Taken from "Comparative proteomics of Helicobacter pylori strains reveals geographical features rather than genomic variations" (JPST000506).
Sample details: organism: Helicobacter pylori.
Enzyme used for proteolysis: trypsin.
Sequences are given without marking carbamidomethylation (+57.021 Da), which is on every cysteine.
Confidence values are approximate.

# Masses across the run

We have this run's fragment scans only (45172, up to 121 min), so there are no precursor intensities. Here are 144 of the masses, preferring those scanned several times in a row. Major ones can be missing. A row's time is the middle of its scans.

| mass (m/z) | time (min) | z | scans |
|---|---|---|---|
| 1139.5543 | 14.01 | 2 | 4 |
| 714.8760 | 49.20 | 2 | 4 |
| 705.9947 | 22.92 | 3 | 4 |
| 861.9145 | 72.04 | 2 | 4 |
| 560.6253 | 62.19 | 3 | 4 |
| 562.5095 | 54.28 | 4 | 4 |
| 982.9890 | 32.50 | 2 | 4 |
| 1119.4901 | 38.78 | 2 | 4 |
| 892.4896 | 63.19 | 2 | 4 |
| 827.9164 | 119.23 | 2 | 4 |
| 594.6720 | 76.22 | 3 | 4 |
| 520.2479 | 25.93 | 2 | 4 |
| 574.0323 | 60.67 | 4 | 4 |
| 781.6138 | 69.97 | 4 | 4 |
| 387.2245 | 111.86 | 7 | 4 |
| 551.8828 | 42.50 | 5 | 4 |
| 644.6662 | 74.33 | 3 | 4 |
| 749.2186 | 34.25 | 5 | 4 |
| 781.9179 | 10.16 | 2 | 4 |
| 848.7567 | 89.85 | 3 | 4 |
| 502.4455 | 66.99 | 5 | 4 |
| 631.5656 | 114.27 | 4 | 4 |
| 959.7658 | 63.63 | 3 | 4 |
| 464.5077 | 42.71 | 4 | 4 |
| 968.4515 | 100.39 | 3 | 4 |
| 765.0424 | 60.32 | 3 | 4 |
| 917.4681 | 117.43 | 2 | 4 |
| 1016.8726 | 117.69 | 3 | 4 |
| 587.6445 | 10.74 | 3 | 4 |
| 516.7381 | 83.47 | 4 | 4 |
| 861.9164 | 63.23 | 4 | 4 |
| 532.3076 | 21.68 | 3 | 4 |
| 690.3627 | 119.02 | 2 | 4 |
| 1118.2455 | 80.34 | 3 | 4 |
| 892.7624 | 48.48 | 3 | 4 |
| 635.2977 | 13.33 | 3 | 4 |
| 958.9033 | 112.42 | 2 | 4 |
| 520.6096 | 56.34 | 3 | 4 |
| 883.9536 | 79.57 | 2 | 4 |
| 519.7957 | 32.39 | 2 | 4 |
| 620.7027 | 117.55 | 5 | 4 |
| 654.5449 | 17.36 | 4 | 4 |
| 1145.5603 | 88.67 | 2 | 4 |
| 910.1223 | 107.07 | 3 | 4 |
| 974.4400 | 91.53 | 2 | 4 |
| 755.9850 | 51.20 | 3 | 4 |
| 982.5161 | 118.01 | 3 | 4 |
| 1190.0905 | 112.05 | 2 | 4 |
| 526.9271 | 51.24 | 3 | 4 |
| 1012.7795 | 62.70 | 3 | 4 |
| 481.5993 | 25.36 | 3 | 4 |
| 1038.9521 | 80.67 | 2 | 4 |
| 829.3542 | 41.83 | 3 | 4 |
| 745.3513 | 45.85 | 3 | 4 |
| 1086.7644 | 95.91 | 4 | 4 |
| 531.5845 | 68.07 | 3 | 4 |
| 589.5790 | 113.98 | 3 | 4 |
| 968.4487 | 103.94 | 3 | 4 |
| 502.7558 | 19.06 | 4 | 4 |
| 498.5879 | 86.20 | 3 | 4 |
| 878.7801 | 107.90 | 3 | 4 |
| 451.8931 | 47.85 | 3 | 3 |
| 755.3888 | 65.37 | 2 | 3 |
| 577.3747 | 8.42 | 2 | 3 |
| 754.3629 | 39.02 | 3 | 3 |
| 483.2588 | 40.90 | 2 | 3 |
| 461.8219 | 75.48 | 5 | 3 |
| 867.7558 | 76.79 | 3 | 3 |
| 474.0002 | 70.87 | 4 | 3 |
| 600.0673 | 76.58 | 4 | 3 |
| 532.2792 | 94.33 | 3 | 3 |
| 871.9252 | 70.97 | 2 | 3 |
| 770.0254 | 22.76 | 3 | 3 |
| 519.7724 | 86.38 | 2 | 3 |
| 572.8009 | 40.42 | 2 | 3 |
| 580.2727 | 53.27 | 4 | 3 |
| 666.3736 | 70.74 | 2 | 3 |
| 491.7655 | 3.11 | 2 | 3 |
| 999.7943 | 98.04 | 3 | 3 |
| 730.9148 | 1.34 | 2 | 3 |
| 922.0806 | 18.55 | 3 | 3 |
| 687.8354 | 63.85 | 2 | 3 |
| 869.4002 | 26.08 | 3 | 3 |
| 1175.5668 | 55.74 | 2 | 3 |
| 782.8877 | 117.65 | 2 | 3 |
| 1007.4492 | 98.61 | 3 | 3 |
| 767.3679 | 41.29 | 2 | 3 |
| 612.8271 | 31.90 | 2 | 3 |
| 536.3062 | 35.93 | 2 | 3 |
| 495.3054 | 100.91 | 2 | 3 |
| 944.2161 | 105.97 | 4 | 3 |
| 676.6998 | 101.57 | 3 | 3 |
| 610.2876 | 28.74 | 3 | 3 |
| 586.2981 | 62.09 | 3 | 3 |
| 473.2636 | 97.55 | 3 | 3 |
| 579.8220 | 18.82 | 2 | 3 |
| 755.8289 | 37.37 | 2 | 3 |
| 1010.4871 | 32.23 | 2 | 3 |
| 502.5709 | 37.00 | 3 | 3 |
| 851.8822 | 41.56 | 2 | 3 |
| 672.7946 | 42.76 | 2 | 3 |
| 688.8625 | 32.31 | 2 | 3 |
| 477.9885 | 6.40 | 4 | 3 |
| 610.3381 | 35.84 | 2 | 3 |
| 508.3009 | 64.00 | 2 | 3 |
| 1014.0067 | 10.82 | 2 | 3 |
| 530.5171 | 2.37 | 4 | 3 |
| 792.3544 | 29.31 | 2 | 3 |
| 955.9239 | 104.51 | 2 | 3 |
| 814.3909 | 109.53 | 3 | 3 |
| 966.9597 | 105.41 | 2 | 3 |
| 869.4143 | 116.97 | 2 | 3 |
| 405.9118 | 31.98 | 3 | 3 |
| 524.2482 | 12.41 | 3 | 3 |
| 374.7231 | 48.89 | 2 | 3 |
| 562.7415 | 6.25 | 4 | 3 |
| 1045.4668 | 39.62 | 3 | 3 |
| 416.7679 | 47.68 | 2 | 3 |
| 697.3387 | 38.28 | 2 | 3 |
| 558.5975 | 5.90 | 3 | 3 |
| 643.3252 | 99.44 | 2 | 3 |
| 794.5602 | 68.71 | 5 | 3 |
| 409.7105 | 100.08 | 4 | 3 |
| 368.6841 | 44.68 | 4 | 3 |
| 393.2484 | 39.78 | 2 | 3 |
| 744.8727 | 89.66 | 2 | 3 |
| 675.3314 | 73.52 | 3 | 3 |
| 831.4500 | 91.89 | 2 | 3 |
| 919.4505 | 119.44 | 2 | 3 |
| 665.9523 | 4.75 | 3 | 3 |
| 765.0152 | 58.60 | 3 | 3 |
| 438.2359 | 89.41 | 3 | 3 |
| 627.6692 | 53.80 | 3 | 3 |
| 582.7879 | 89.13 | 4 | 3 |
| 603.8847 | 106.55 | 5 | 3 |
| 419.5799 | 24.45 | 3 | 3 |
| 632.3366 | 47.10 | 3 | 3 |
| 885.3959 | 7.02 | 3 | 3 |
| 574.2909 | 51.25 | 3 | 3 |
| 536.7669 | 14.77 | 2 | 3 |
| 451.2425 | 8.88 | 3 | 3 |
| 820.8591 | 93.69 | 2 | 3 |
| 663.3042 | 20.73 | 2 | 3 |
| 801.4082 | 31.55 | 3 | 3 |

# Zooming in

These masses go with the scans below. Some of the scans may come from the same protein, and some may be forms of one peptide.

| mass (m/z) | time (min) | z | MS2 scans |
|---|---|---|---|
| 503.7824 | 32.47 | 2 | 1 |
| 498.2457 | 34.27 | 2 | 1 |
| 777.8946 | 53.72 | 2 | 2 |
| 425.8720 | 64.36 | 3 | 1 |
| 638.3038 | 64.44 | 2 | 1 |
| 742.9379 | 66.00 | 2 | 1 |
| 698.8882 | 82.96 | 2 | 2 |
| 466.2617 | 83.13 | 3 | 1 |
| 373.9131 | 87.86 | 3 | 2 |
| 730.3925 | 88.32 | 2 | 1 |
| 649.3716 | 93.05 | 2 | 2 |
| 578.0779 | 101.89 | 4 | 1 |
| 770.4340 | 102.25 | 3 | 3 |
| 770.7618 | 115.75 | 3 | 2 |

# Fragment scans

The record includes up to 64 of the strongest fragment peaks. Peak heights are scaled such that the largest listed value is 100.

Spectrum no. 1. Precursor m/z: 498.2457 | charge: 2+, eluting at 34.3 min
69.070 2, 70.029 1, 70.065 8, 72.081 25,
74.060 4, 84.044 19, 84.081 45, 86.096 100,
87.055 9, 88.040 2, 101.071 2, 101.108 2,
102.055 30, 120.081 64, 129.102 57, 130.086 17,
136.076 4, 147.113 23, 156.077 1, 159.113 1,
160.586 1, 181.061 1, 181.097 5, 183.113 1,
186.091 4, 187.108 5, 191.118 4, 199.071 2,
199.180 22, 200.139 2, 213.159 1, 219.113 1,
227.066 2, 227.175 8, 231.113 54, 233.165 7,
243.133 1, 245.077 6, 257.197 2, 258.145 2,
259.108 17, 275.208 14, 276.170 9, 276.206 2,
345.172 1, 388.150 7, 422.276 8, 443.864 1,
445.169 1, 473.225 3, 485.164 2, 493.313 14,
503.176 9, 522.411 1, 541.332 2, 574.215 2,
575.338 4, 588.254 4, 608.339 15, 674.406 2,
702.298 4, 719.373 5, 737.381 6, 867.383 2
Best candidate: [Gln->pyro-Glu]-QFEDAFKK
Probability correct: 0.99
From: Universal stress protein HP_0031 (HP_0031, P64649)
Labelled peaks:
69.070 2 (n/a), 70.029 1 (n/a), 70.065 8 (n/a), 72.081 25 (n/a),
74.060 4 (n/a), 84.044 19 (a1), 84.081 45 (immonium K-NH3), 86.096 100 (n/a),
87.055 9 (n/a), 88.040 2 (immonium D), 101.071 2 (immonium Q), 101.108 2 (immonium K),
102.055 30 (immonium E), 120.081 64 (immonium F), 129.102 57 (y1-H2O), 130.086 17 (y1-NH3),
136.076 4 (n/a), 147.113 23 (y1), 156.077 1 (n/a), 159.113 1 (n/a),
160.586 1 (n/a), 181.061 1 (n/a), 181.097 5 (n/a), 183.113 1 (n/a),
186.091 4 (n/a), 187.108 5 (n/a), 191.118 4 (internal AF-CO), 199.071 2 (n/a),
199.180 22 (n/a), 200.139 2 (n/a), 213.159 1 (n/a), 219.113 1 (internal AF),
227.066 2 (internal ED-H2O), 227.175 8 (n/a), 231.113 54 (a2), 233.165 7 (n/a),
243.133 1 (n/a), 245.077 6 (internal ED), 257.197 2 (y2-H2O), 258.145 2 (n/a),
259.108 17 (b2), 275.208 14 (y2), 276.170 9 (internal FK), 276.206 2 (n/a),
345.172 1 (n/a), 388.150 7 (b3), 422.276 8 (y3), 443.864 1 (n/a),
445.169 1 (n/a), 473.225 3 (n/a), 485.164 2 (b4-H2O), 493.313 14 (y4),
503.176 9 (b4), 522.411 1 (n/a), 541.332 2 (n/a), 574.215 2 (b5),
575.338 4 (n/a), 588.254 4 (n/a), 608.339 15 (y5), 674.406 2 (n/a),
702.298 4 (n/a), 719.373 5 (y6-H2O), 737.381 6 (y6), 867.383 2 (n/a)

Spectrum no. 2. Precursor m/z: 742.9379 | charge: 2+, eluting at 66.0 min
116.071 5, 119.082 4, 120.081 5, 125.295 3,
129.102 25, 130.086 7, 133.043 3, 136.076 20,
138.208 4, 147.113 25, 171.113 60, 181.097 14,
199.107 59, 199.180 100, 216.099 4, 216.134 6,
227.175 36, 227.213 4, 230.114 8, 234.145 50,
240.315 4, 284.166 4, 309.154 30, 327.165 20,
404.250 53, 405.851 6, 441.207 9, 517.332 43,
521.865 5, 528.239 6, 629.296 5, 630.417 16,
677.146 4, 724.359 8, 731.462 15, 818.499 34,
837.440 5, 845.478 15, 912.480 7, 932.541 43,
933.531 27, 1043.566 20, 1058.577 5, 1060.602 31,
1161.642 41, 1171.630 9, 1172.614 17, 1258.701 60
Best candidate: ILPTQNSTILGLSK
Probability correct: 0.99
From: SH3 domain-containing protein (BIZ48_04390, A0A1Q9J916)
Labelled peaks:
116.071 5 (n/a), 119.082 4 (n/a), 120.081 5 (n/a), 125.295 3 (n/a),
129.102 25 (y1-H2O), 130.086 7 (y1-NH3), 133.043 3 (n/a), 136.076 20 (n/a),
138.208 4 (n/a), 147.113 25 (y1), 171.113 60 (internal LG), 181.097 14 (internal PT-H2O),
199.107 59 (internal PT), 199.180 100 (a2), 216.099 4 (n/a), 216.134 6 (y2-H2O),
227.175 36 (b2), 227.213 4 (n/a), 230.114 8 (internal TQ), 234.145 50 (y2),
240.315 4 (n/a), 284.166 4 (n/a), 309.154 30 (internal PTQ-H2O), 327.165 20 (internal PTQ),
404.250 53 (y4), 405.851 6 (n/a), 441.207 9 (internal PTQN), 517.332 43 (y5),
521.865 5 (n/a), 528.239 6 (internal PTQNS), 629.296 5 (n/a), 630.417 16 (y6),
677.146 4 (n/a), 724.359 8 (n/a), 731.462 15 (y7), 818.499 34 (y8),
837.440 5 (b8-H2O), 845.478 15 (n/a), 912.480 7 (n/a), 932.541 43 (y9),
933.531 27 (n/a), 1043.566 20 (y10-NH3), 1058.577 5 (n/a), 1060.602 31 (y10),
1161.642 41 (y11), 1171.630 9 (n/a), 1172.614 17 (n/a), 1258.701 60 (y12)

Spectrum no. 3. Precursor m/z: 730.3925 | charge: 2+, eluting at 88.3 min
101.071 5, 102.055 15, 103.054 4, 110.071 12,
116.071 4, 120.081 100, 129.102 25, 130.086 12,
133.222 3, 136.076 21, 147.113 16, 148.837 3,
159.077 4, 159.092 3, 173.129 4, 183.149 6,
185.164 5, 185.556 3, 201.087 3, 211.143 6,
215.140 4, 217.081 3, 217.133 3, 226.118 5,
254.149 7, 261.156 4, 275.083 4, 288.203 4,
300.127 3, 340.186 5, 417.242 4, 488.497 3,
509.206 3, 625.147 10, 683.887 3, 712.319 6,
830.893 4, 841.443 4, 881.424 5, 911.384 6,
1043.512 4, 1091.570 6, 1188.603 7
Best candidate: ASIPPLEVSAFSNK
Probability correct: 0.75
Alternative assignments: something else (0.25)
From: SH3 domain-containing protein (BIZ48_04390, A0A1Q9J916), if the peptide is right
Labelled peaks:
101.071 5 (n/a), 102.055 15 (immonium E), 103.054 4 (n/a), 110.071 12 (n/a),
116.071 4 (n/a), 120.081 100 (immonium F), 129.102 25 (y1-H2O), 130.086 12 (y1-NH3),
133.222 3 (n/a), 136.076 21 (n/a), 147.113 16 (y1), 148.837 3 (n/a),
159.077 4 (b2), 159.092 3 (n/a), 173.129 4 (n/a), 183.149 6 (internal IP-CO),
185.164 5 (n/a), 185.556 3 (n/a), 201.087 3 (n/a), 211.143 6 (internal IP),
215.140 4 (n/a), 217.081 3 (n/a), 217.133 3 (n/a), 226.118 5 (n/a),
254.149 7 (b3-H2O), 261.156 4 (y2), 275.083 4 (n/a), 288.203 4 (n/a),
300.127 3 (n/a), 340.186 5 (internal PLE), 417.242 4 (n/a), 488.497 3 (n/a),
509.206 3 (n/a), 625.147 10 (n/a), 683.887 3 (n/a), 712.319 6 (n/a),
830.893 4 (n/a), 841.443 4 (n/a), 881.424 5 (y8), 911.384 6 (n/a),
1043.512 4 (n/a), 1091.570 6 (y10), 1188.603 7 (y11)

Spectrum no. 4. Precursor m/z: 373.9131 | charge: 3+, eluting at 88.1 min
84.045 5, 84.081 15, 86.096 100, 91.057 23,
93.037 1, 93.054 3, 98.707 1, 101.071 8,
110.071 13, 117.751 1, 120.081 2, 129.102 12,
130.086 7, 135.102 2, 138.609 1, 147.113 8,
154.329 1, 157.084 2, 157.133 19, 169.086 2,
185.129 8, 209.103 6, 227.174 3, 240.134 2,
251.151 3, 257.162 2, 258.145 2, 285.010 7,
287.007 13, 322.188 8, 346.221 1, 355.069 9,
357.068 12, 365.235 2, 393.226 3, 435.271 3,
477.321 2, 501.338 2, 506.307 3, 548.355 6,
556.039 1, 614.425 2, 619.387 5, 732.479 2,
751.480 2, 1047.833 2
Best candidate: LALAHLLLQK
Probability correct: 0.99
From: VTT domain-containing protein (BB413_00060, A0A1Q2PTG3)
Labelled peaks:
84.045 5 (immonium Q-NH3), 84.081 15 (immonium K-NH3), 86.096 100 (immonium L/I), 91.057 23 (n/a),
93.037 1 (n/a), 93.054 3 (n/a), 98.707 1 (n/a), 101.071 8 (immonium Q),
110.071 13 (immonium H), 117.751 1 (n/a), 120.081 2 (n/a), 129.102 12 (y1-H2O),
130.086 7 (y1-NH3), 135.102 2 (n/a), 138.609 1 (n/a), 147.113 8 (y1),
154.329 1 (n/a), 157.084 2 (n/a), 157.133 19 (a2), 169.086 2 (n/a),
185.129 8 (b2), 209.103 6 (internal AH), 227.174 3 (internal LL), 240.134 2 (n/a),
251.151 3 (internal HL), 257.162 2 (y2-H2O), 258.145 2 (y2-NH3), 285.010 7 (n/a),
287.007 13 (n/a), 322.188 8 (internal LAH), 346.221 1 (n/a), 355.069 9 (n/a),
357.068 12 (n/a), 365.235 2 (n/a), 393.226 3 (internal ALAH), 435.271 3 (internal LAHL),
477.321 2 (internal HLLL), 501.338 2 (y4), 506.307 3 (b5), 548.355 6 (n/a),
556.039 1 (n/a), 614.425 2 (y5), 619.387 5 (b6), 732.479 2 (b7),
751.480 2 (y6), 1047.833 2 (n/a)

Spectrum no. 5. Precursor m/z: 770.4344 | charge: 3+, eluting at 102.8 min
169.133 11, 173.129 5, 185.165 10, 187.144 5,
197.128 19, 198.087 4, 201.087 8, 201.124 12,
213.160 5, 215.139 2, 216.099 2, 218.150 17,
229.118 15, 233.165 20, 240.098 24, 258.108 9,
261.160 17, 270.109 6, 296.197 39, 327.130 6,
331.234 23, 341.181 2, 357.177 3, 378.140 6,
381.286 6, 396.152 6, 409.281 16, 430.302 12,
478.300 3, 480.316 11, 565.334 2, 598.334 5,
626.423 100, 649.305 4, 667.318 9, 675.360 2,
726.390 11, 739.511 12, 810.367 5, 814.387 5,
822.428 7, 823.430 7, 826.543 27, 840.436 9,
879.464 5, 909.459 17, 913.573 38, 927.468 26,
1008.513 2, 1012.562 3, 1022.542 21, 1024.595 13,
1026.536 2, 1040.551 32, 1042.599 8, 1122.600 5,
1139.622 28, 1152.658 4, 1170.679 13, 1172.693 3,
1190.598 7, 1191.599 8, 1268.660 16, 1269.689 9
Best candidate: LFISHQNSLVEQSSIPVVIAK
Probability correct: 0.99
From: Universal stress protein HP_0031 (HP_0031, P64649)
Labelled peaks:
169.133 11 (internal PV-CO), 173.129 5 (n/a), 185.165 10 (internal LV-CO), 187.144 5 (n/a),
197.128 19 (internal PV), 198.087 4 (internal QS-H2O), 201.087 8 (n/a), 201.124 12 (y2-NH3),
213.160 5 (internal LV), 215.139 2 (n/a), 216.099 2 (internal QS), 218.150 17 (y2),
229.118 15 (internal VE), 233.165 20 (a2), 240.098 24 (internal EQ-H2O), 258.108 9 (internal EQ),
261.160 17 (b2), 270.109 6 (n/a), 296.197 39 (internal PVV), 327.130 6 (n/a),
331.234 23 (y3), 341.181 2 (n/a), 357.177 3 (internal VEQ), 378.140 6 (n/a),
381.286 6 (n/a), 396.152 6 (n/a), 409.281 16 (internal IPVV), 430.302 12 (y4),
478.300 3 (n/a), 480.316 11 (internal PVVIA), 565.334 2 (n/a), 598.334 5 (b5),
626.423 100 (y6), 649.305 4 (n/a), 667.318 9 (n/a), 675.360 2 (n/a),
726.390 11 (b6), 739.511 12 (y7), 810.367 5 (n/a), 814.387 5 (n/a),
822.428 7 (b7-H2O), 823.430 7 (n/a), 826.543 27 (y8), 840.436 9 (b7),
879.464 5 (n/a), 909.459 17 (b8-H2O), 913.573 38 (y9), 927.468 26 (b8),
1008.513 2 (n/a), 1012.562 3 (a9), 1022.542 21 (b9-H2O), 1024.595 13 (y10-NH3),
1026.536 2 (n/a), 1040.551 32 (b9), 1042.599 8 (n/a), 1122.600 5 (b10-NH3),
1139.622 28 (b10), 1152.658 4 (y11-H2O), 1170.679 13 (y11), 1172.693 3 (n/a),
1190.598 7 (n/a), 1191.599 8 (n/a), 1268.660 16 (b11), 1269.689 9 (n/a)

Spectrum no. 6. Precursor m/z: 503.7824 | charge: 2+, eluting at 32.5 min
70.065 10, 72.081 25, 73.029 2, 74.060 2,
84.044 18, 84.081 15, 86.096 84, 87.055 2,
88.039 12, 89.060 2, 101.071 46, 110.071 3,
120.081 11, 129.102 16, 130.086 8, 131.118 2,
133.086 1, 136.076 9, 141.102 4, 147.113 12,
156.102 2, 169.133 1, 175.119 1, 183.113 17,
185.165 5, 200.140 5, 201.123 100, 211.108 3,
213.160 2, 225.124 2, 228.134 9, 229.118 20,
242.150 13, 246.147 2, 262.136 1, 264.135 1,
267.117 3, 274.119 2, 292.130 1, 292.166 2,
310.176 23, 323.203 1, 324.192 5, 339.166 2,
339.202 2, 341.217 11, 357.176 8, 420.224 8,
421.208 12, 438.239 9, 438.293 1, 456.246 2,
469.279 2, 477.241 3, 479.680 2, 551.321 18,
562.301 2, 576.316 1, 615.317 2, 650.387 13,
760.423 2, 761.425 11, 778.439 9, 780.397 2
Best candidate: DLQVLQYK
Probability correct: 0.99
From: SH3 domain-containing protein (BIZ48_04390, A0A1Q9J916)
Labelled peaks:
70.065 10 (n/a), 72.081 25 (immonium V), 73.029 2 (n/a), 74.060 2 (n/a),
84.044 18 (immonium Q-NH3), 84.081 15 (immonium K-NH3), 86.096 84 (immonium L/I), 87.055 2 (n/a),
88.039 12 (a1), 89.060 2 (n/a), 101.071 46 (immonium Q), 110.071 3 (n/a),
120.081 11 (n/a), 129.102 16 (y1-H2O), 130.086 8 (y1-NH3), 131.118 2 (n/a),
133.086 1 (n/a), 136.076 9 (immonium Y), 141.102 4 (n/a), 147.113 12 (y1),
156.102 2 (n/a), 169.133 1 (n/a), 175.119 1 (n/a), 183.113 17 (n/a),
185.165 5 (internal VL-CO), 200.140 5 (internal QV-CO), 201.123 100 (a2), 211.108 3 (b2-H2O),
213.160 2 (internal VL), 225.124 2 (n/a), 228.134 9 (internal QV), 229.118 20 (b2),
242.150 13 (internal LQ), 246.147 2 (n/a), 262.136 1 (n/a), 264.135 1 (internal QY-CO),
267.117 3 (n/a), 274.119 2 (n/a), 292.130 1 (internal QY), 292.166 2 (y2-H2O),
310.176 23 (y2), 323.203 1 (n/a), 324.192 5 (n/a), 339.166 2 (b3-H2O),
339.202 2 (n/a), 341.217 11 (internal LQV), 357.176 8 (b3), 420.224 8 (y3-H2O),
421.208 12 (y3-NH3), 438.239 9 (y3), 438.293 1 (n/a), 456.246 2 (b4),
469.279 2 (internal QVLQ), 477.241 3 (n/a), 479.680 2 (n/a), 551.321 18 (y4),
562.301 2 (n/a), 576.316 1 (n/a), 615.317 2 (n/a), 650.387 13 (y5),
760.423 2 (n/a), 761.425 11 (y6-NH3), 778.439 9 (y6), 780.397 2 (n/a)

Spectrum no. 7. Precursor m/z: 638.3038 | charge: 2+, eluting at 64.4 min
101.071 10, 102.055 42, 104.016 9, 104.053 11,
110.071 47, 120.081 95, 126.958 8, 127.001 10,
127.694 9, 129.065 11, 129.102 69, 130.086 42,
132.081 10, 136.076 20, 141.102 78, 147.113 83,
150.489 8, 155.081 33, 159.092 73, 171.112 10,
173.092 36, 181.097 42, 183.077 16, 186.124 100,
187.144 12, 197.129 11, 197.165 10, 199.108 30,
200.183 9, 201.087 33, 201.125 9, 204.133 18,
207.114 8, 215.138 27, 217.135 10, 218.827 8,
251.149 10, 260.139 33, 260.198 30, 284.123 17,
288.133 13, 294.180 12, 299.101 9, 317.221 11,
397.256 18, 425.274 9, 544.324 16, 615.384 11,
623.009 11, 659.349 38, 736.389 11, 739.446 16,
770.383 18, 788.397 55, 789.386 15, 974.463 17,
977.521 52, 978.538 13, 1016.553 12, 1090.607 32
Best candidate: EATWEDFHIK
Probability correct: 0.99
From: SH3 domain-containing protein (BIZ48_04390, A0A1Q9J916)
Labelled peaks:
101.071 10 (n/a), 102.055 42 (a1), 104.016 9 (n/a), 104.053 11 (n/a),
110.071 47 (immonium H), 120.081 95 (immonium F), 126.958 8 (n/a), 127.001 10 (n/a),
127.694 9 (n/a), 129.065 11 (n/a), 129.102 69 (y1-H2O), 130.086 42 (y1-NH3),
132.081 10 (n/a), 136.076 20 (n/a), 141.102 78 (n/a), 147.113 83 (y1),
150.489 8 (n/a), 155.081 33 (n/a), 159.092 73 (immonium W), 171.112 10 (n/a),
173.092 36 (a2), 181.097 42 (n/a), 183.077 16 (b2-H2O), 186.124 100 (n/a),
187.144 12 (n/a), 197.129 11 (n/a), 197.165 10 (n/a), 199.108 30 (n/a),
200.183 9 (n/a), 201.087 33 (b2), 201.125 9 (n/a), 204.133 18 (n/a),
207.114 8 (n/a), 215.138 27 (n/a), 217.135 10 (n/a), 218.827 8 (n/a),
251.149 10 (internal HI), 260.139 33 (internal TW-CO), 260.198 30 (y2), 284.123 17 (b3-H2O),
288.133 13 (internal TW), 294.180 12 (n/a), 299.101 9 (n/a), 317.221 11 (n/a),
397.256 18 (y3), 425.274 9 (n/a), 544.324 16 (y4), 615.384 11 (n/a),
623.009 11 (n/a), 659.349 38 (y5), 736.389 11 (n/a), 739.446 16 (n/a),
770.383 18 (y6-H2O), 788.397 55 (y6), 789.386 15 (n/a), 974.463 17 (y7),
977.521 52 (n/a), 978.538 13 (n/a), 1016.553 12 (n/a), 1090.607 32 (n/a)

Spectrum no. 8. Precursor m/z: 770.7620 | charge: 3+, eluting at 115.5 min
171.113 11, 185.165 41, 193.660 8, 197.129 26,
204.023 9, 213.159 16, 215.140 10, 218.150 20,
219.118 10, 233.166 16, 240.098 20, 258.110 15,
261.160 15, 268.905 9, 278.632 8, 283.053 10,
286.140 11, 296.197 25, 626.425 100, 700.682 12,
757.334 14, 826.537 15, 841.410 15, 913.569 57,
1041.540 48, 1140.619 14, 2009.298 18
Relative to scan 5, this peptide measures about 0.98 Da heavier. Recurring here: scan 5's b2, y2, y6, y8 and y9. Shifted by that mass: scan 5's b7 to 841.410, b9 to 1041.540, b10 to 1140.619.
Best candidate: LFISHQN[Deamidated]SLVEQSSIPVVIAK
Probability correct: 0.80
Alternative assignments: LFISHQ[Deamidated]NSLVEQSSIPVVIAK (0.10)
These differ only in where the modification sits.
From: Universal stress protein HP_0031 (HP_0031, P64649)
Labelled peaks (best match):
171.113 11 (n/a), 185.165 41 (internal LV-CO), 193.660 8 (n/a), 197.129 26 (internal PV),
204.023 9 (n/a), 213.159 16 (internal LV), 215.140 10 (n/a), 218.150 20 (y2),
219.118 10 (n/a), 233.166 16 (a2), 240.098 20 (internal EQ-H2O), 258.110 15 (internal EQ),
261.160 15 (b2), 268.905 9 (n/a), 278.632 8 (n/a), 283.053 10 (n/a),
286.140 11 (n/a), 296.197 25 (internal PVV), 626.425 100 (y6), 700.682 12 (n/a),
757.334 14 (n/a), 826.537 15 (y8), 841.410 15 (b7), 913.569 57 (y9),
1041.540 48 (b9), 1140.619 14 (b10), 2009.298 18 (n/a)

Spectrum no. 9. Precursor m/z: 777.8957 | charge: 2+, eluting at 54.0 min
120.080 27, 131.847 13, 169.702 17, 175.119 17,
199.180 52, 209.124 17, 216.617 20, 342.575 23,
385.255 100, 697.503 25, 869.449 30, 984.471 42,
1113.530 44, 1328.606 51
Best candidate: ILSEQDSAYYPLR
Probability correct: 0.90
From: YifB family Mg chelatase-like AAA ATPase (RGC53_02545, A0AAW8XEB4)
Labelled peaks:
120.080 27 (n/a), 131.847 13 (n/a), 169.702 17 (n/a), 175.119 17 (y1),
199.180 52 (a2), 209.124 17 (n/a), 216.617 20 (n/a), 342.575 23 (n/a),
385.255 100 (y3), 697.503 25 (n/a), 869.449 30 (y7), 984.471 42 (y8),
1113.530 44 (n/a), 1328.606 51 (y11)

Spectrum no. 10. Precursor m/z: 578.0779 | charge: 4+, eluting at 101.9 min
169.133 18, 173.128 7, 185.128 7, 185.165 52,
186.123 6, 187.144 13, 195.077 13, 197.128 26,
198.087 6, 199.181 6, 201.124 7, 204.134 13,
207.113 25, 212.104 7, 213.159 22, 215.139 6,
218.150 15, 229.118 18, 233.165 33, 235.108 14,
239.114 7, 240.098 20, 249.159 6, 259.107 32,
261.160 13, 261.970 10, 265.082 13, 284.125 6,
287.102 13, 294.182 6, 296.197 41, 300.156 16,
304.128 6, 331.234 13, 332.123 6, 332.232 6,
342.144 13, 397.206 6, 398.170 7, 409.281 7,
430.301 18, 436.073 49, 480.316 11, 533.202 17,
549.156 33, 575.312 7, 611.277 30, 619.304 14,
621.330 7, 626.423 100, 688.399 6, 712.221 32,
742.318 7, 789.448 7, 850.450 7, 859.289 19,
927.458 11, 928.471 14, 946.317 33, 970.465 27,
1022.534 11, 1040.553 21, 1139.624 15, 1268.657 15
The same neutral mass as scan 5, in a different charge state. The peaks in common include that scan's b8, b9, b10, b11, y2, y3, y4 and y6.
Best candidate: LFISHQNSLVEQSSIPVVIAK
Probability correct: 0.90
From: Universal stress protein HP_0031 (HP_0031, P64649)
Labelled peaks:
169.133 18 (n/a), 173.128 7 (n/a), 185.128 7 (n/a), 185.165 52 (n/a),
186.123 6 (n/a), 187.144 13 (n/a), 195.077 13 (n/a), 197.128 26 (n/a),
198.087 6 (n/a), 199.181 6 (n/a), 201.124 7 (y2-NH3), 204.134 13 (n/a),
207.113 25 (n/a), 212.104 7 (n/a), 213.159 22 (n/a), 215.139 6 (n/a),
218.150 15 (y2), 229.118 18 (n/a), 233.165 33 (a2), 235.108 14 (n/a),
239.114 7 (n/a), 240.098 20 (n/a), 249.159 6 (n/a), 259.107 32 (n/a),
261.160 13 (b2), 261.970 10 (n/a), 265.082 13 (n/a), 284.125 6 (n/a),
287.102 13 (n/a), 294.182 6 (n/a), 296.197 41 (internal PVV), 300.156 16 (n/a),
304.128 6 (n/a), 331.234 13 (y3), 332.123 6 (n/a), 332.232 6 (n/a),
342.144 13 (n/a), 397.206 6 (n/a), 398.170 7 (n/a), 409.281 7 (internal IPVV),
430.301 18 (y4), 436.073 49 (n/a), 480.316 11 (internal PVVIA), 533.202 17 (n/a),
549.156 33 (n/a), 575.312 7 (n/a), 611.277 30 (n/a), 619.304 14 (n/a),
621.330 7 (n/a), 626.423 100 (y6), 688.399 6 (n/a), 712.221 32 (n/a),
742.318 7 (n/a), 789.448 7 (n/a), 850.450 7 (n/a), 859.289 19 (n/a),
927.458 11 (b8), 928.471 14 (n/a), 946.317 33 (n/a), 970.465 27 (n/a),
1022.534 11 (b9-H2O), 1040.553 21 (b9), 1139.624 15 (b10), 1268.657 15 (b11)

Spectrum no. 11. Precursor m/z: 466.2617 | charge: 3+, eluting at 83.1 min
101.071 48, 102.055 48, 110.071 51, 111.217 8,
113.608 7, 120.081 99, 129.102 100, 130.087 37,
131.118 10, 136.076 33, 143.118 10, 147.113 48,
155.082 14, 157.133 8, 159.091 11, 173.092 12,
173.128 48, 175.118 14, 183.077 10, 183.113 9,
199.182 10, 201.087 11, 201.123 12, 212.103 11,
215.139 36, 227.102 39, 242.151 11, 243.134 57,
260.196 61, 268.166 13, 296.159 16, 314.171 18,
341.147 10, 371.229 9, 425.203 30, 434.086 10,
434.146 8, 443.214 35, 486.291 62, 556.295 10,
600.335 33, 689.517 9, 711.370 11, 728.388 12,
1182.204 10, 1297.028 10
Best candidate: EALEILQNPEIK
Probability correct: 0.99
From: YifB family Mg chelatase-like AAA ATPase (RGC53_02545, A0AAW8XEB4)
Labelled peaks:
101.071 48 (immonium Q), 102.055 48 (a1), 110.071 51 (n/a), 111.217 8 (n/a),
113.608 7 (n/a), 120.081 99 (n/a), 129.102 100 (y1-H2O), 130.087 37 (y1-NH3),
131.118 10 (n/a), 136.076 33 (n/a), 143.118 10 (n/a), 147.113 48 (y1),
155.082 14 (n/a), 157.133 8 (n/a), 159.091 11 (n/a), 173.092 12 (a2),
173.128 48 (n/a), 175.118 14 (n/a), 183.077 10 (b2-H2O), 183.113 9 (n/a),
199.182 10 (n/a), 201.087 11 (b2), 201.123 12 (n/a), 212.103 11 (n/a),
215.139 36 (n/a), 227.102 39 (n/a), 242.151 11 (n/a), 243.134 57 (n/a),
260.196 61 (y2), 268.166 13 (n/a), 296.159 16 (b3-H2O), 314.171 18 (b3),
341.147 10 (internal NPE), 371.229 9 (y3-H2O), 425.203 30 (b4-H2O), 434.086 10 (n/a),
434.146 8 (n/a), 443.214 35 (b4), 486.291 62 (y4), 556.295 10 (b5),
600.335 33 (y5), 689.517 9 (n/a), 711.370 11 (y6-NH3), 728.388 12 (y6),
1182.204 10 (n/a), 1297.028 10 (n/a)

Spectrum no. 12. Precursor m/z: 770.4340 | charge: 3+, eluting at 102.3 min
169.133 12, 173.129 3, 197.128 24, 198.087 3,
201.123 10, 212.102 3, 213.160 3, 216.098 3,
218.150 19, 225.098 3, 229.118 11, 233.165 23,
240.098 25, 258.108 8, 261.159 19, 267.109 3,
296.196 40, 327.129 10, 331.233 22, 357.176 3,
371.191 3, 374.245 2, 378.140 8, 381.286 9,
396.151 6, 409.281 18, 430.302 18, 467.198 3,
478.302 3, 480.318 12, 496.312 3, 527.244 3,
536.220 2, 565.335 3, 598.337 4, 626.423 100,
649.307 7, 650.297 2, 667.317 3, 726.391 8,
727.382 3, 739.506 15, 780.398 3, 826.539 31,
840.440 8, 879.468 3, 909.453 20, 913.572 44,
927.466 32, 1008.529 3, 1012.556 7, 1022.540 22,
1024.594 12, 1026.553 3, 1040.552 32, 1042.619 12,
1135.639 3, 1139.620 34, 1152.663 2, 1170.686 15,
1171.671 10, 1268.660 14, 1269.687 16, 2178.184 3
The same precursor as scan 5. The peaks in common include that scan's b11, y2, y3, y4, y6, y7, y8 and y9.
Best candidate: LFISHQNSLVEQSSIPVVIAK
Probability correct: 0.99
From: Universal stress protein HP_0031 (HP_0031, P64649)
Labelled peaks:
169.133 12 (internal PV-CO), 173.129 3 (n/a), 197.128 24 (internal PV), 198.087 3 (internal QS-H2O),
201.123 10 (y2-NH3), 212.102 3 (n/a), 213.160 3 (internal LV), 216.098 3 (internal QS),
218.150 19 (y2), 225.098 3 (internal SH), 229.118 11 (internal VE), 233.165 23 (a2),
240.098 25 (internal EQ-H2O), 258.108 8 (internal EQ), 261.159 19 (b2), 267.109 3 (n/a),
296.196 40 (internal PVV), 327.129 10 (n/a), 331.233 22 (y3), 357.176 3 (internal VEQ),
371.191 3 (n/a), 374.245 2 (b3), 378.140 8 (n/a), 381.286 9 (n/a),
396.151 6 (n/a), 409.281 18 (internal IPVV), 430.302 18 (y4), 467.198 3 (internal SHQN),
478.302 3 (n/a), 480.318 12 (internal PVVIA), 496.312 3 (n/a), 527.244 3 (n/a),
536.220 2 (n/a), 565.335 3 (n/a), 598.337 4 (b5), 626.423 100 (y6),
649.307 7 (n/a), 650.297 2 (n/a), 667.317 3 (n/a), 726.391 8 (b6),
727.382 3 (n/a), 739.506 15 (y7), 780.398 3 (n/a), 826.539 31 (y8),
840.440 8 (b7), 879.468 3 (n/a), 909.453 20 (b8-H2O), 913.572 44 (y9),
927.466 32 (b8), 1008.529 3 (n/a), 1012.556 7 (a9), 1022.540 22 (b9-H2O),
1024.594 12 (y10-NH3), 1026.553 3 (n/a), 1040.552 32 (b9), 1042.619 12 (n/a),
1135.639 3 (n/a), 1139.620 34 (b10), 1152.663 2 (y11-H2O), 1170.686 15 (n/a),
1171.671 10 (n/a), 1268.660 14 (b11), 1269.687 16 (n/a), 2178.184 3 (y20-H2O)

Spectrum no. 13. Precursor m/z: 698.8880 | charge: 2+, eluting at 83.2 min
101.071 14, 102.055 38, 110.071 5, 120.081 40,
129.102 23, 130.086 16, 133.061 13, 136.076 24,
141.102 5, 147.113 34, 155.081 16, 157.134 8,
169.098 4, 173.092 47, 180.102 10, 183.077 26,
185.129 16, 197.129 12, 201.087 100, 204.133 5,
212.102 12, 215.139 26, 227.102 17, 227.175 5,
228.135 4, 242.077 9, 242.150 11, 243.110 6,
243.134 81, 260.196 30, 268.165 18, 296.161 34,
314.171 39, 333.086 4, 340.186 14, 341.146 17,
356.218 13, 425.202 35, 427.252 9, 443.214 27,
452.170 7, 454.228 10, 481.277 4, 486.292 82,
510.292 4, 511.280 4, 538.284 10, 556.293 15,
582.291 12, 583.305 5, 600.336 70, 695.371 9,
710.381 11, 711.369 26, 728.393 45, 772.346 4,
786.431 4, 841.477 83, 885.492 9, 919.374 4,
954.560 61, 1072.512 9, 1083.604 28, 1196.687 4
Same neutral mass as scan 11, in a different charge state and at about the same time. Recurring here: that scan's b3, b4, b5, y1, y2, y4, y5 and y6.
Best candidate: EALEILQNPEIK
Probability correct: 0.99
From: YifB family Mg chelatase-like AAA ATPase (RGC53_02545, A0AAW8XEB4)
Labelled peaks:
101.071 14 (immonium Q), 102.055 38 (a1), 110.071 5 (n/a), 120.081 40 (n/a),
129.102 23 (y1-H2O), 130.086 16 (y1-NH3), 133.061 13 (n/a), 136.076 24 (n/a),
141.102 5 (n/a), 147.113 34 (y1), 155.081 16 (n/a), 157.134 8 (internal AL-CO),
169.098 4 (n/a), 173.092 47 (a2), 180.102 10 (n/a), 183.077 26 (b2-H2O),
185.129 16 (internal AL), 197.129 12 (n/a), 201.087 100 (b2), 204.133 5 (n/a),
212.102 12 (internal NP), 215.139 26 (internal LE-CO), 227.102 17 (internal PE), 227.175 5 (internal IL),
228.135 4 (n/a), 242.077 9 (n/a), 242.150 11 (internal LQ), 243.110 6 (internal QN),
243.134 81 (internal LE), 260.196 30 (y2), 268.165 18 (n/a), 296.161 34 (b3-H2O),
314.171 39 (b3), 333.086 4 (n/a), 340.186 14 (internal PEI), 341.146 17 (internal NPE),
356.218 13 (internal LEI), 425.202 35 (b4-H2O), 427.252 9 (internal ALEI), 443.214 27 (b4),
452.170 7 (n/a), 454.228 10 (internal NPEI), 481.277 4 (n/a), 486.292 82 (y4),
510.292 4 (n/a), 511.280 4 (n/a), 538.284 10 (b5-H2O), 556.293 15 (b5),
582.291 12 (n/a), 583.305 5 (y5-NH3), 600.336 70 (y5), 695.371 9 (n/a),
710.381 11 (y6-H2O), 711.369 26 (y6-NH3), 728.393 45 (y6), 772.346 4 (n/a),
786.431 4 (n/a), 841.477 83 (y7), 885.492 9 (n/a), 919.374 4 (n/a),
954.560 61 (y8), 1072.512 9 (n/a), 1083.604 28 (y9), 1196.687 4 (y10)

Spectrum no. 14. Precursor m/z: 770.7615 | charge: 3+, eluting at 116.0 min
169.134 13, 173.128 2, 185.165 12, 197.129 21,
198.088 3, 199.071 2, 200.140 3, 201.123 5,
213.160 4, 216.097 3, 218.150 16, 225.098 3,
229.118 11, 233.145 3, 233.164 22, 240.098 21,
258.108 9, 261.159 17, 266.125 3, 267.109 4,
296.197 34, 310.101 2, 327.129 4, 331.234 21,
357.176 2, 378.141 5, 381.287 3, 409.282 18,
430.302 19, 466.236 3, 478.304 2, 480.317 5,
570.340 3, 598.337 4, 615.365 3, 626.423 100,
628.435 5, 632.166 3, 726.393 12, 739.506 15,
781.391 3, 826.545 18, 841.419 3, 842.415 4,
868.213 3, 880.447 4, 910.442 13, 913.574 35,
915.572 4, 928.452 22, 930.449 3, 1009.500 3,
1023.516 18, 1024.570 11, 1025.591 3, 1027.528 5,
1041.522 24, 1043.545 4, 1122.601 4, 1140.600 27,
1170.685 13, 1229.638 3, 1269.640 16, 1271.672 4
Against scan 10, this peptide measures about 0.98 Da heavier. The peaks in common include that scan's b2, y2, y3, y4 and y6. Moved by the same mass: that scan's b8 to 928.452, b10 to 1140.600, b11 to 1269.640.
Best candidate: LFISHQN[Deamidated]SLVEQSSIPVVIAK
Probability correct: 0.95
From: Universal stress protein HP_0031 (HP_0031, P64649)
Labelled peaks:
169.134 13 (internal PV-CO), 173.128 2 (n/a), 185.165 12 (internal LV-CO), 197.129 21 (internal PV),
198.088 3 (internal QS-H2O), 199.071 2 (n/a), 200.140 3 (y2-H2O), 201.123 5 (y2-NH3),
213.160 4 (internal LV), 216.097 3 (internal QS), 218.150 16 (y2), 225.098 3 (internal SH),
229.118 11 (internal VE), 233.145 3 (n/a), 233.164 22 (a2), 240.098 21 (internal EQ-H2O),
258.108 9 (internal EQ), 261.159 17 (b2), 266.125 3 (internal HQ), 267.109 4 (n/a),
296.197 34 (internal PVV), 310.101 2 (n/a), 327.129 4 (n/a), 331.234 21 (y3),
357.176 2 (internal VEQ), 378.141 5 (n/a), 381.287 3 (n/a), 409.282 18 (internal IPVV),
430.302 19 (y4), 466.236 3 (n/a), 478.304 2 (n/a), 480.317 5 (internal PVVIA),
570.340 3 (a5), 598.337 4 (b5), 615.365 3 (n/a), 626.423 100 (y6),
628.435 5 (n/a), 632.166 3 (n/a), 726.393 12 (b6), 739.506 15 (y7),
781.391 3 (n/a), 826.545 18 (y8), 841.419 3 (b7), 842.415 4 (n/a),
868.213 3 (n/a), 880.447 4 (n/a), 910.442 13 (b8-H2O), 913.574 35 (y9),
915.572 4 (n/a), 928.452 22 (b8), 930.449 3 (n/a), 1009.500 3 (n/a),
1023.516 18 (b9-H2O), 1024.570 11 (n/a), 1025.591 3 (n/a), 1027.528 5 (n/a),
1041.522 24 (n/a), 1043.545 4 (n/a), 1122.601 4 (b10-H2O), 1140.600 27 (b10),
1170.685 13 (y11), 1229.638 3 (n/a), 1269.640 16 (b11), 1271.672 4 (n/a)

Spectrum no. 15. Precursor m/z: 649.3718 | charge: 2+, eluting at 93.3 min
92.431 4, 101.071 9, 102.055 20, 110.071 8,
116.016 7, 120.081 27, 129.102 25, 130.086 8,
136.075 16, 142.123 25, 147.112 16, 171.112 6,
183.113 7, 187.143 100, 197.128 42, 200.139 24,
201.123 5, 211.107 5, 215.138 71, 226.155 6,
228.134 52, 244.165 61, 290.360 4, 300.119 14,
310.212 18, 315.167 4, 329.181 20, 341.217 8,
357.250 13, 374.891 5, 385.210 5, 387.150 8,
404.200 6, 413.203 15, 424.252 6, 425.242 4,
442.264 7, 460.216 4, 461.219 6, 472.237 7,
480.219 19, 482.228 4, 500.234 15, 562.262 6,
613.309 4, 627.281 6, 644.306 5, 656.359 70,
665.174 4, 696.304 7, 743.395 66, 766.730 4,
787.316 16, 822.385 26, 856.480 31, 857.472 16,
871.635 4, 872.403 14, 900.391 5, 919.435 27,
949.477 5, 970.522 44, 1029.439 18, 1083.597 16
Best candidate: ITINLSPSDLPK
Probability correct: 0.99
From: YifB family Mg chelatase-like AAA ATPase (RGC53_02545, A0AAW8XEB4)
Labelled peaks:
92.431 4 (n/a), 101.071 9 (n/a), 102.055 20 (n/a), 110.071 8 (n/a),
116.016 7 (n/a), 120.081 27 (n/a), 129.102 25 (y1-H2O), 130.086 8 (y1-NH3),
136.075 16 (n/a), 142.123 25 (n/a), 147.112 16 (y1), 171.112 6 (n/a),
183.113 7 (internal LS-H2O), 187.143 100 (a2), 197.128 42 (b2-H2O), 200.139 24 (internal IN-CO),
201.123 5 (internal LS), 211.107 5 (n/a), 215.138 71 (b2), 226.155 6 (y2-H2O),
228.134 52 (internal IN), 244.165 61 (y2), 290.360 4 (n/a), 300.119 14 (internal PSD),
310.212 18 (b3-H2O), 315.167 4 (internal NLS), 329.181 20 (internal TIN), 341.217 8 (internal INL),
357.250 13 (y3), 374.891 5 (n/a), 385.210 5 (internal LSPS), 387.150 8 (internal SPSD),
404.200 6 (n/a), 413.203 15 (internal PSDL), 424.252 6 (b4-H2O), 425.242 4 (b4-NH3),
442.264 7 (b4), 460.216 4 (n/a), 461.219 6 (n/a), 472.237 7 (n/a),
480.219 19 (n/a), 482.228 4 (n/a), 500.234 15 (n/a), 562.262 6 (n/a),
613.309 4 (n/a), 627.281 6 (n/a), 644.306 5 (n/a), 656.359 70 (y6),
665.174 4 (n/a), 696.304 7 (n/a), 743.395 66 (y7), 766.730 4 (n/a),
787.316 16 (n/a), 822.385 26 (n/a), 856.480 31 (y8), 857.472 16 (n/a),
871.635 4 (n/a), 872.403 14 (n/a), 900.391 5 (n/a), 919.435 27 (n/a),
949.477 5 (n/a), 970.522 44 (y9), 1029.439 18 (n/a), 1083.597 16 (y10)

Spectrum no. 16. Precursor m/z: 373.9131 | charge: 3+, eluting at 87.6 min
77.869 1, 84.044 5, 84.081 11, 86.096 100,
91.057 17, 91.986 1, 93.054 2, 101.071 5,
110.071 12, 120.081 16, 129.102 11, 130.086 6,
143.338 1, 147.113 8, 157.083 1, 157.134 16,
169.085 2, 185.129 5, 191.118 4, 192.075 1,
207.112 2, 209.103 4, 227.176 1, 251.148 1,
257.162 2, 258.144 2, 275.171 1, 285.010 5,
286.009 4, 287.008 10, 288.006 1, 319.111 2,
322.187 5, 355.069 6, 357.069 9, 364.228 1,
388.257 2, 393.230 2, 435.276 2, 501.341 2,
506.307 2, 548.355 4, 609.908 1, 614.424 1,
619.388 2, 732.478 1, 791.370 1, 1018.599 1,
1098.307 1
Same precursor as scan 4. The peaks in common include that scan's b2, b5, b6, b7, y1, y4 and y5.
Best candidate: LALAHLLLQK
Probability correct: 0.99
From: VTT domain-containing protein (BB413_00060, A0A1Q2PTG3)
Labelled peaks:
77.869 1 (n/a), 84.044 5 (immonium Q-NH3), 84.081 11 (immonium K-NH3), 86.096 100 (immonium L/I),
91.057 17 (n/a), 91.986 1 (n/a), 93.054 2 (n/a), 101.071 5 (immonium Q),
110.071 12 (immonium H), 120.081 16 (n/a), 129.102 11 (y1-H2O), 130.086 6 (y1-NH3),
143.338 1 (n/a), 147.113 8 (y1), 157.083 1 (n/a), 157.134 16 (a2),
169.085 2 (n/a), 185.129 5 (b2), 191.118 4 (n/a), 192.075 1 (n/a),
207.112 2 (n/a), 209.103 4 (internal AH), 227.176 1 (internal LL), 251.148 1 (internal HL),
257.162 2 (y2-H2O), 258.144 2 (y2-NH3), 275.171 1 (y2), 285.010 5 (n/a),
286.009 4 (n/a), 287.008 10 (n/a), 288.006 1 (n/a), 319.111 2 (n/a),
322.187 5 (internal LAH), 355.069 6 (n/a), 357.069 9 (n/a), 364.228 1 (n/a),
388.257 2 (y3), 393.230 2 (n/a), 435.276 2 (n/a), 501.341 2 (y4),
506.307 2 (b5), 548.355 4 (n/a), 609.908 1 (n/a), 614.424 1 (y5),
619.388 2 (b6), 732.478 1 (b7), 791.370 1 (n/a), 1018.599 1 (n/a),
1098.307 1 (n/a)

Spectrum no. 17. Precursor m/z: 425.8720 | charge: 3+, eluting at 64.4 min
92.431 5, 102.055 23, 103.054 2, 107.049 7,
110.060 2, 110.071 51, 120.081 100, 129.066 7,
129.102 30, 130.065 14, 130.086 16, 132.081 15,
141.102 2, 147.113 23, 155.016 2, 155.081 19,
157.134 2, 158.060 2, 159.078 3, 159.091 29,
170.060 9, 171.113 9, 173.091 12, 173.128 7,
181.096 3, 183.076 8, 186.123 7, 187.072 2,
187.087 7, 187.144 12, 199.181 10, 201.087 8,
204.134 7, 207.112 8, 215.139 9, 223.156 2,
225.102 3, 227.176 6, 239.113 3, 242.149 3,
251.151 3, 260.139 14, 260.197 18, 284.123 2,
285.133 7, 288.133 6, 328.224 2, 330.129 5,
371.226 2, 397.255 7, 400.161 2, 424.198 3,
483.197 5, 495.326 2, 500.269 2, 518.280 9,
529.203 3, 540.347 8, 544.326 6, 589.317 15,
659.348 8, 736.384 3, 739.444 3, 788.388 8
The same neutral mass as scan 7, at another charge and at about the same time. Recurring here: scan 7's b2, y1, y2, y3, y4, y5 and y6.
Best candidate: EATWEDFHIK
Probability correct: 0.99
From: SH3 domain-containing protein (BIZ48_04390, A0A1Q9J916)
Labelled peaks:
92.431 5 (n/a), 102.055 23 (a1), 103.054 2 (n/a), 107.049 7 (n/a),
110.060 2 (n/a), 110.071 51 (immonium H), 120.081 100 (immonium F), 129.066 7 (n/a),
129.102 30 (y1-H2O), 130.065 14 (n/a), 130.086 16 (y1-NH3), 132.081 15 (n/a),
141.102 2 (n/a), 147.113 23 (y1), 155.016 2 (n/a), 155.081 19 (n/a),
157.134 2 (n/a), 158.060 2 (n/a), 159.078 3 (n/a), 159.091 29 (immonium W),
170.060 9 (n/a), 171.113 9 (n/a), 173.091 12 (a2), 173.128 7 (n/a),
181.096 3 (n/a), 183.076 8 (b2-H2O), 186.123 7 (n/a), 187.072 2 (n/a),
187.087 7 (n/a), 187.144 12 (n/a), 199.181 10 (n/a), 201.087 8 (b2),
204.134 7 (n/a), 207.112 8 (n/a), 215.139 9 (n/a), 223.156 2 (internal HI-CO),
225.102 3 (n/a), 227.176 6 (n/a), 239.113 3 (n/a), 242.149 3 (n/a),
251.151 3 (internal HI), 260.139 14 (internal TW-CO), 260.197 18 (y2), 284.123 2 (b3-H2O),
285.133 7 (internal FH), 288.133 6 (internal TW), 328.224 2 (n/a), 330.129 5 (n/a),
371.226 2 (n/a), 397.255 7 (y3), 400.161 2 (internal DFH), 424.198 3 (n/a),
483.197 5 (n/a), 495.326 2 (n/a), 500.269 2 (n/a), 518.280 9 (n/a),
529.203 3 (internal EDFH), 540.347 8 (n/a), 544.326 6 (y4), 589.317 15 (n/a),
659.348 8 (y5), 736.384 3 (n/a), 739.444 3 (n/a), 788.388 8 (y6)

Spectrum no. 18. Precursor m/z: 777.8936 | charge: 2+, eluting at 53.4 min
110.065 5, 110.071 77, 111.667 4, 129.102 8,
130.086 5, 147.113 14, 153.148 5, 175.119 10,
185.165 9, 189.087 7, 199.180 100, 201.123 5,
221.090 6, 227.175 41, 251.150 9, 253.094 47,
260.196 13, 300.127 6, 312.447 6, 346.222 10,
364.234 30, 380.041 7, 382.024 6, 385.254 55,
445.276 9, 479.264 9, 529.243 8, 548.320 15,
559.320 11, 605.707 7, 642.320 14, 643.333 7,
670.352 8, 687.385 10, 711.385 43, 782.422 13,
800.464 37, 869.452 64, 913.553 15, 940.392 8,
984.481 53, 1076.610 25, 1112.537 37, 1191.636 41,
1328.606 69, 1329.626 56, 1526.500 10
Same precursor as scan 9. Shared peaks include scan 9's y1, y3, y7, y8 and y11.
Best candidate: ILSEQDSAYYPLR
Probability correct: 0.99
From: YifB family Mg chelatase-like AAA ATPase (RGC53_02545, A0AAW8XEB4)
Labelled peaks:
110.065 5 (n/a), 110.071 77 (n/a), 111.667 4 (n/a), 129.102 8 (n/a),
130.086 5 (n/a), 147.113 14 (n/a), 153.148 5 (n/a), 175.119 10 (y1),
185.165 9 (n/a), 189.087 7 (n/a), 199.180 100 (a2), 201.123 5 (internal LS),
221.090 6 (n/a), 227.175 41 (b2), 251.150 9 (n/a), 253.094 47 (n/a),
260.196 13 (n/a), 300.127 6 (n/a), 312.447 6 (n/a), 346.222 10 (n/a),
364.234 30 (n/a), 380.041 7 (n/a), 382.024 6 (n/a), 385.254 55 (y3),
445.276 9 (n/a), 479.264 9 (n/a), 529.243 8 (n/a), 548.320 15 (y4),
559.320 11 (n/a), 605.707 7 (n/a), 642.320 14 (n/a), 643.333 7 (n/a),
670.352 8 (n/a), 687.385 10 (n/a), 711.385 43 (y5), 782.422 13 (y6),
800.464 37 (n/a), 869.452 64 (y7), 913.553 15 (n/a), 940.392 8 (n/a),
984.481 53 (y8), 1076.610 25 (n/a), 1112.537 37 (y9), 1191.636 41 (n/a),
1328.606 69 (y11), 1329.626 56 (n/a), 1526.500 10 (n/a)
Probably co-isolated: LLHDYLLQNNALK, charge 2, m/z 777.93; its peaks: 147.113 -> y1 | 260.196 -> y2 | 364.234 -> b3 | 445.276 -> y4 | 479.264 -> b4 | 559.320 -> y5 | 642.320 -> b5 | 800.464 -> y7 | 913.553 -> y8 | 1076.610 -> y9 | 1191.636 -> y10

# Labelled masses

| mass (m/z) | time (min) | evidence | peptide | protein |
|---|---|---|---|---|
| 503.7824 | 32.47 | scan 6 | DLQVLQYK | SH3 domain-containing protein (A0A1Q9J916) |
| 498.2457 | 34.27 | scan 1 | [Gln->pyro-Glu]-QFEDAFKK | HP_0031 |
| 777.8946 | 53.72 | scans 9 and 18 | ILSEQDSAYYPLR | YifB family Mg chelatase-like AAA ATPase (A0AAW8XEB4) |
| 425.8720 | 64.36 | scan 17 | EATWEDFHIK | SH3 domain-containing protein (A0A1Q9J916) |
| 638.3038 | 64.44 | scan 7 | EATWEDFHIK | SH3 domain-containing protein (A0A1Q9J916) |
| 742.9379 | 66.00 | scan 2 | ILPTQNSTILGLSK | SH3 domain-containing protein (A0A1Q9J916) |
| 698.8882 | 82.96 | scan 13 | EALEILQNPEIK | YifB family Mg chelatase-like AAA ATPase (A0AAW8XEB4) |
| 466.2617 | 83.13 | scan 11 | EALEILQNPEIK | YifB family Mg chelatase-like AAA ATPase (A0AAW8XEB4) |
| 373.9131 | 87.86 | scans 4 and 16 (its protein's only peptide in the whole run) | LALAHLLLQK | VTT domain-containing protein (A0A1Q2PTG3) (rests on one peptide) |
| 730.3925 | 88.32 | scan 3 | ASIPPLEVSAFSNK (uncertain) | SH3 domain-containing protein (A0A1Q9J916), if the peptide is right |
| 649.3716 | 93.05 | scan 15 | ITINLSPSDLPK | YifB family Mg chelatase-like AAA ATPase (A0AAW8XEB4) |
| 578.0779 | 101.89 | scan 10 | LFISHQNSLVEQSSIPVVIAK | HP_0031 |
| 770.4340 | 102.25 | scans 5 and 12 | LFISHQNSLVEQSSIPVVIAK | HP_0031 |
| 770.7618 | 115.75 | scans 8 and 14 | LFISHQN[Deamidated]SLVEQSSIPVVIAK | HP_0031 |

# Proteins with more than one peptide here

- Scans 1, 5, 8, 10, 12 and 14: 2 peptides of Universal stress protein HP_0031 (HP_0031, P64649). These scans cover residues 69-76 and 117-137 of its 137 residues.
- Scans 2, 6, 7 and 17: 3 peptides of SH3 domain-containing protein (BIZ48_04390, A0A1Q9J916). These scans cover residues 173-180, 199-208 and 341-354 of its 387 residues. Scan 3 may belong here too.
- Scans 9, 11, 13, 15 and 18: 3 peptides of YifB family Mg chelatase-like AAA ATPase (RGC53_02545, A0AAW8XEB4). These scans cover residues 64-75, 160-171 and 261-273 of its 506 residues.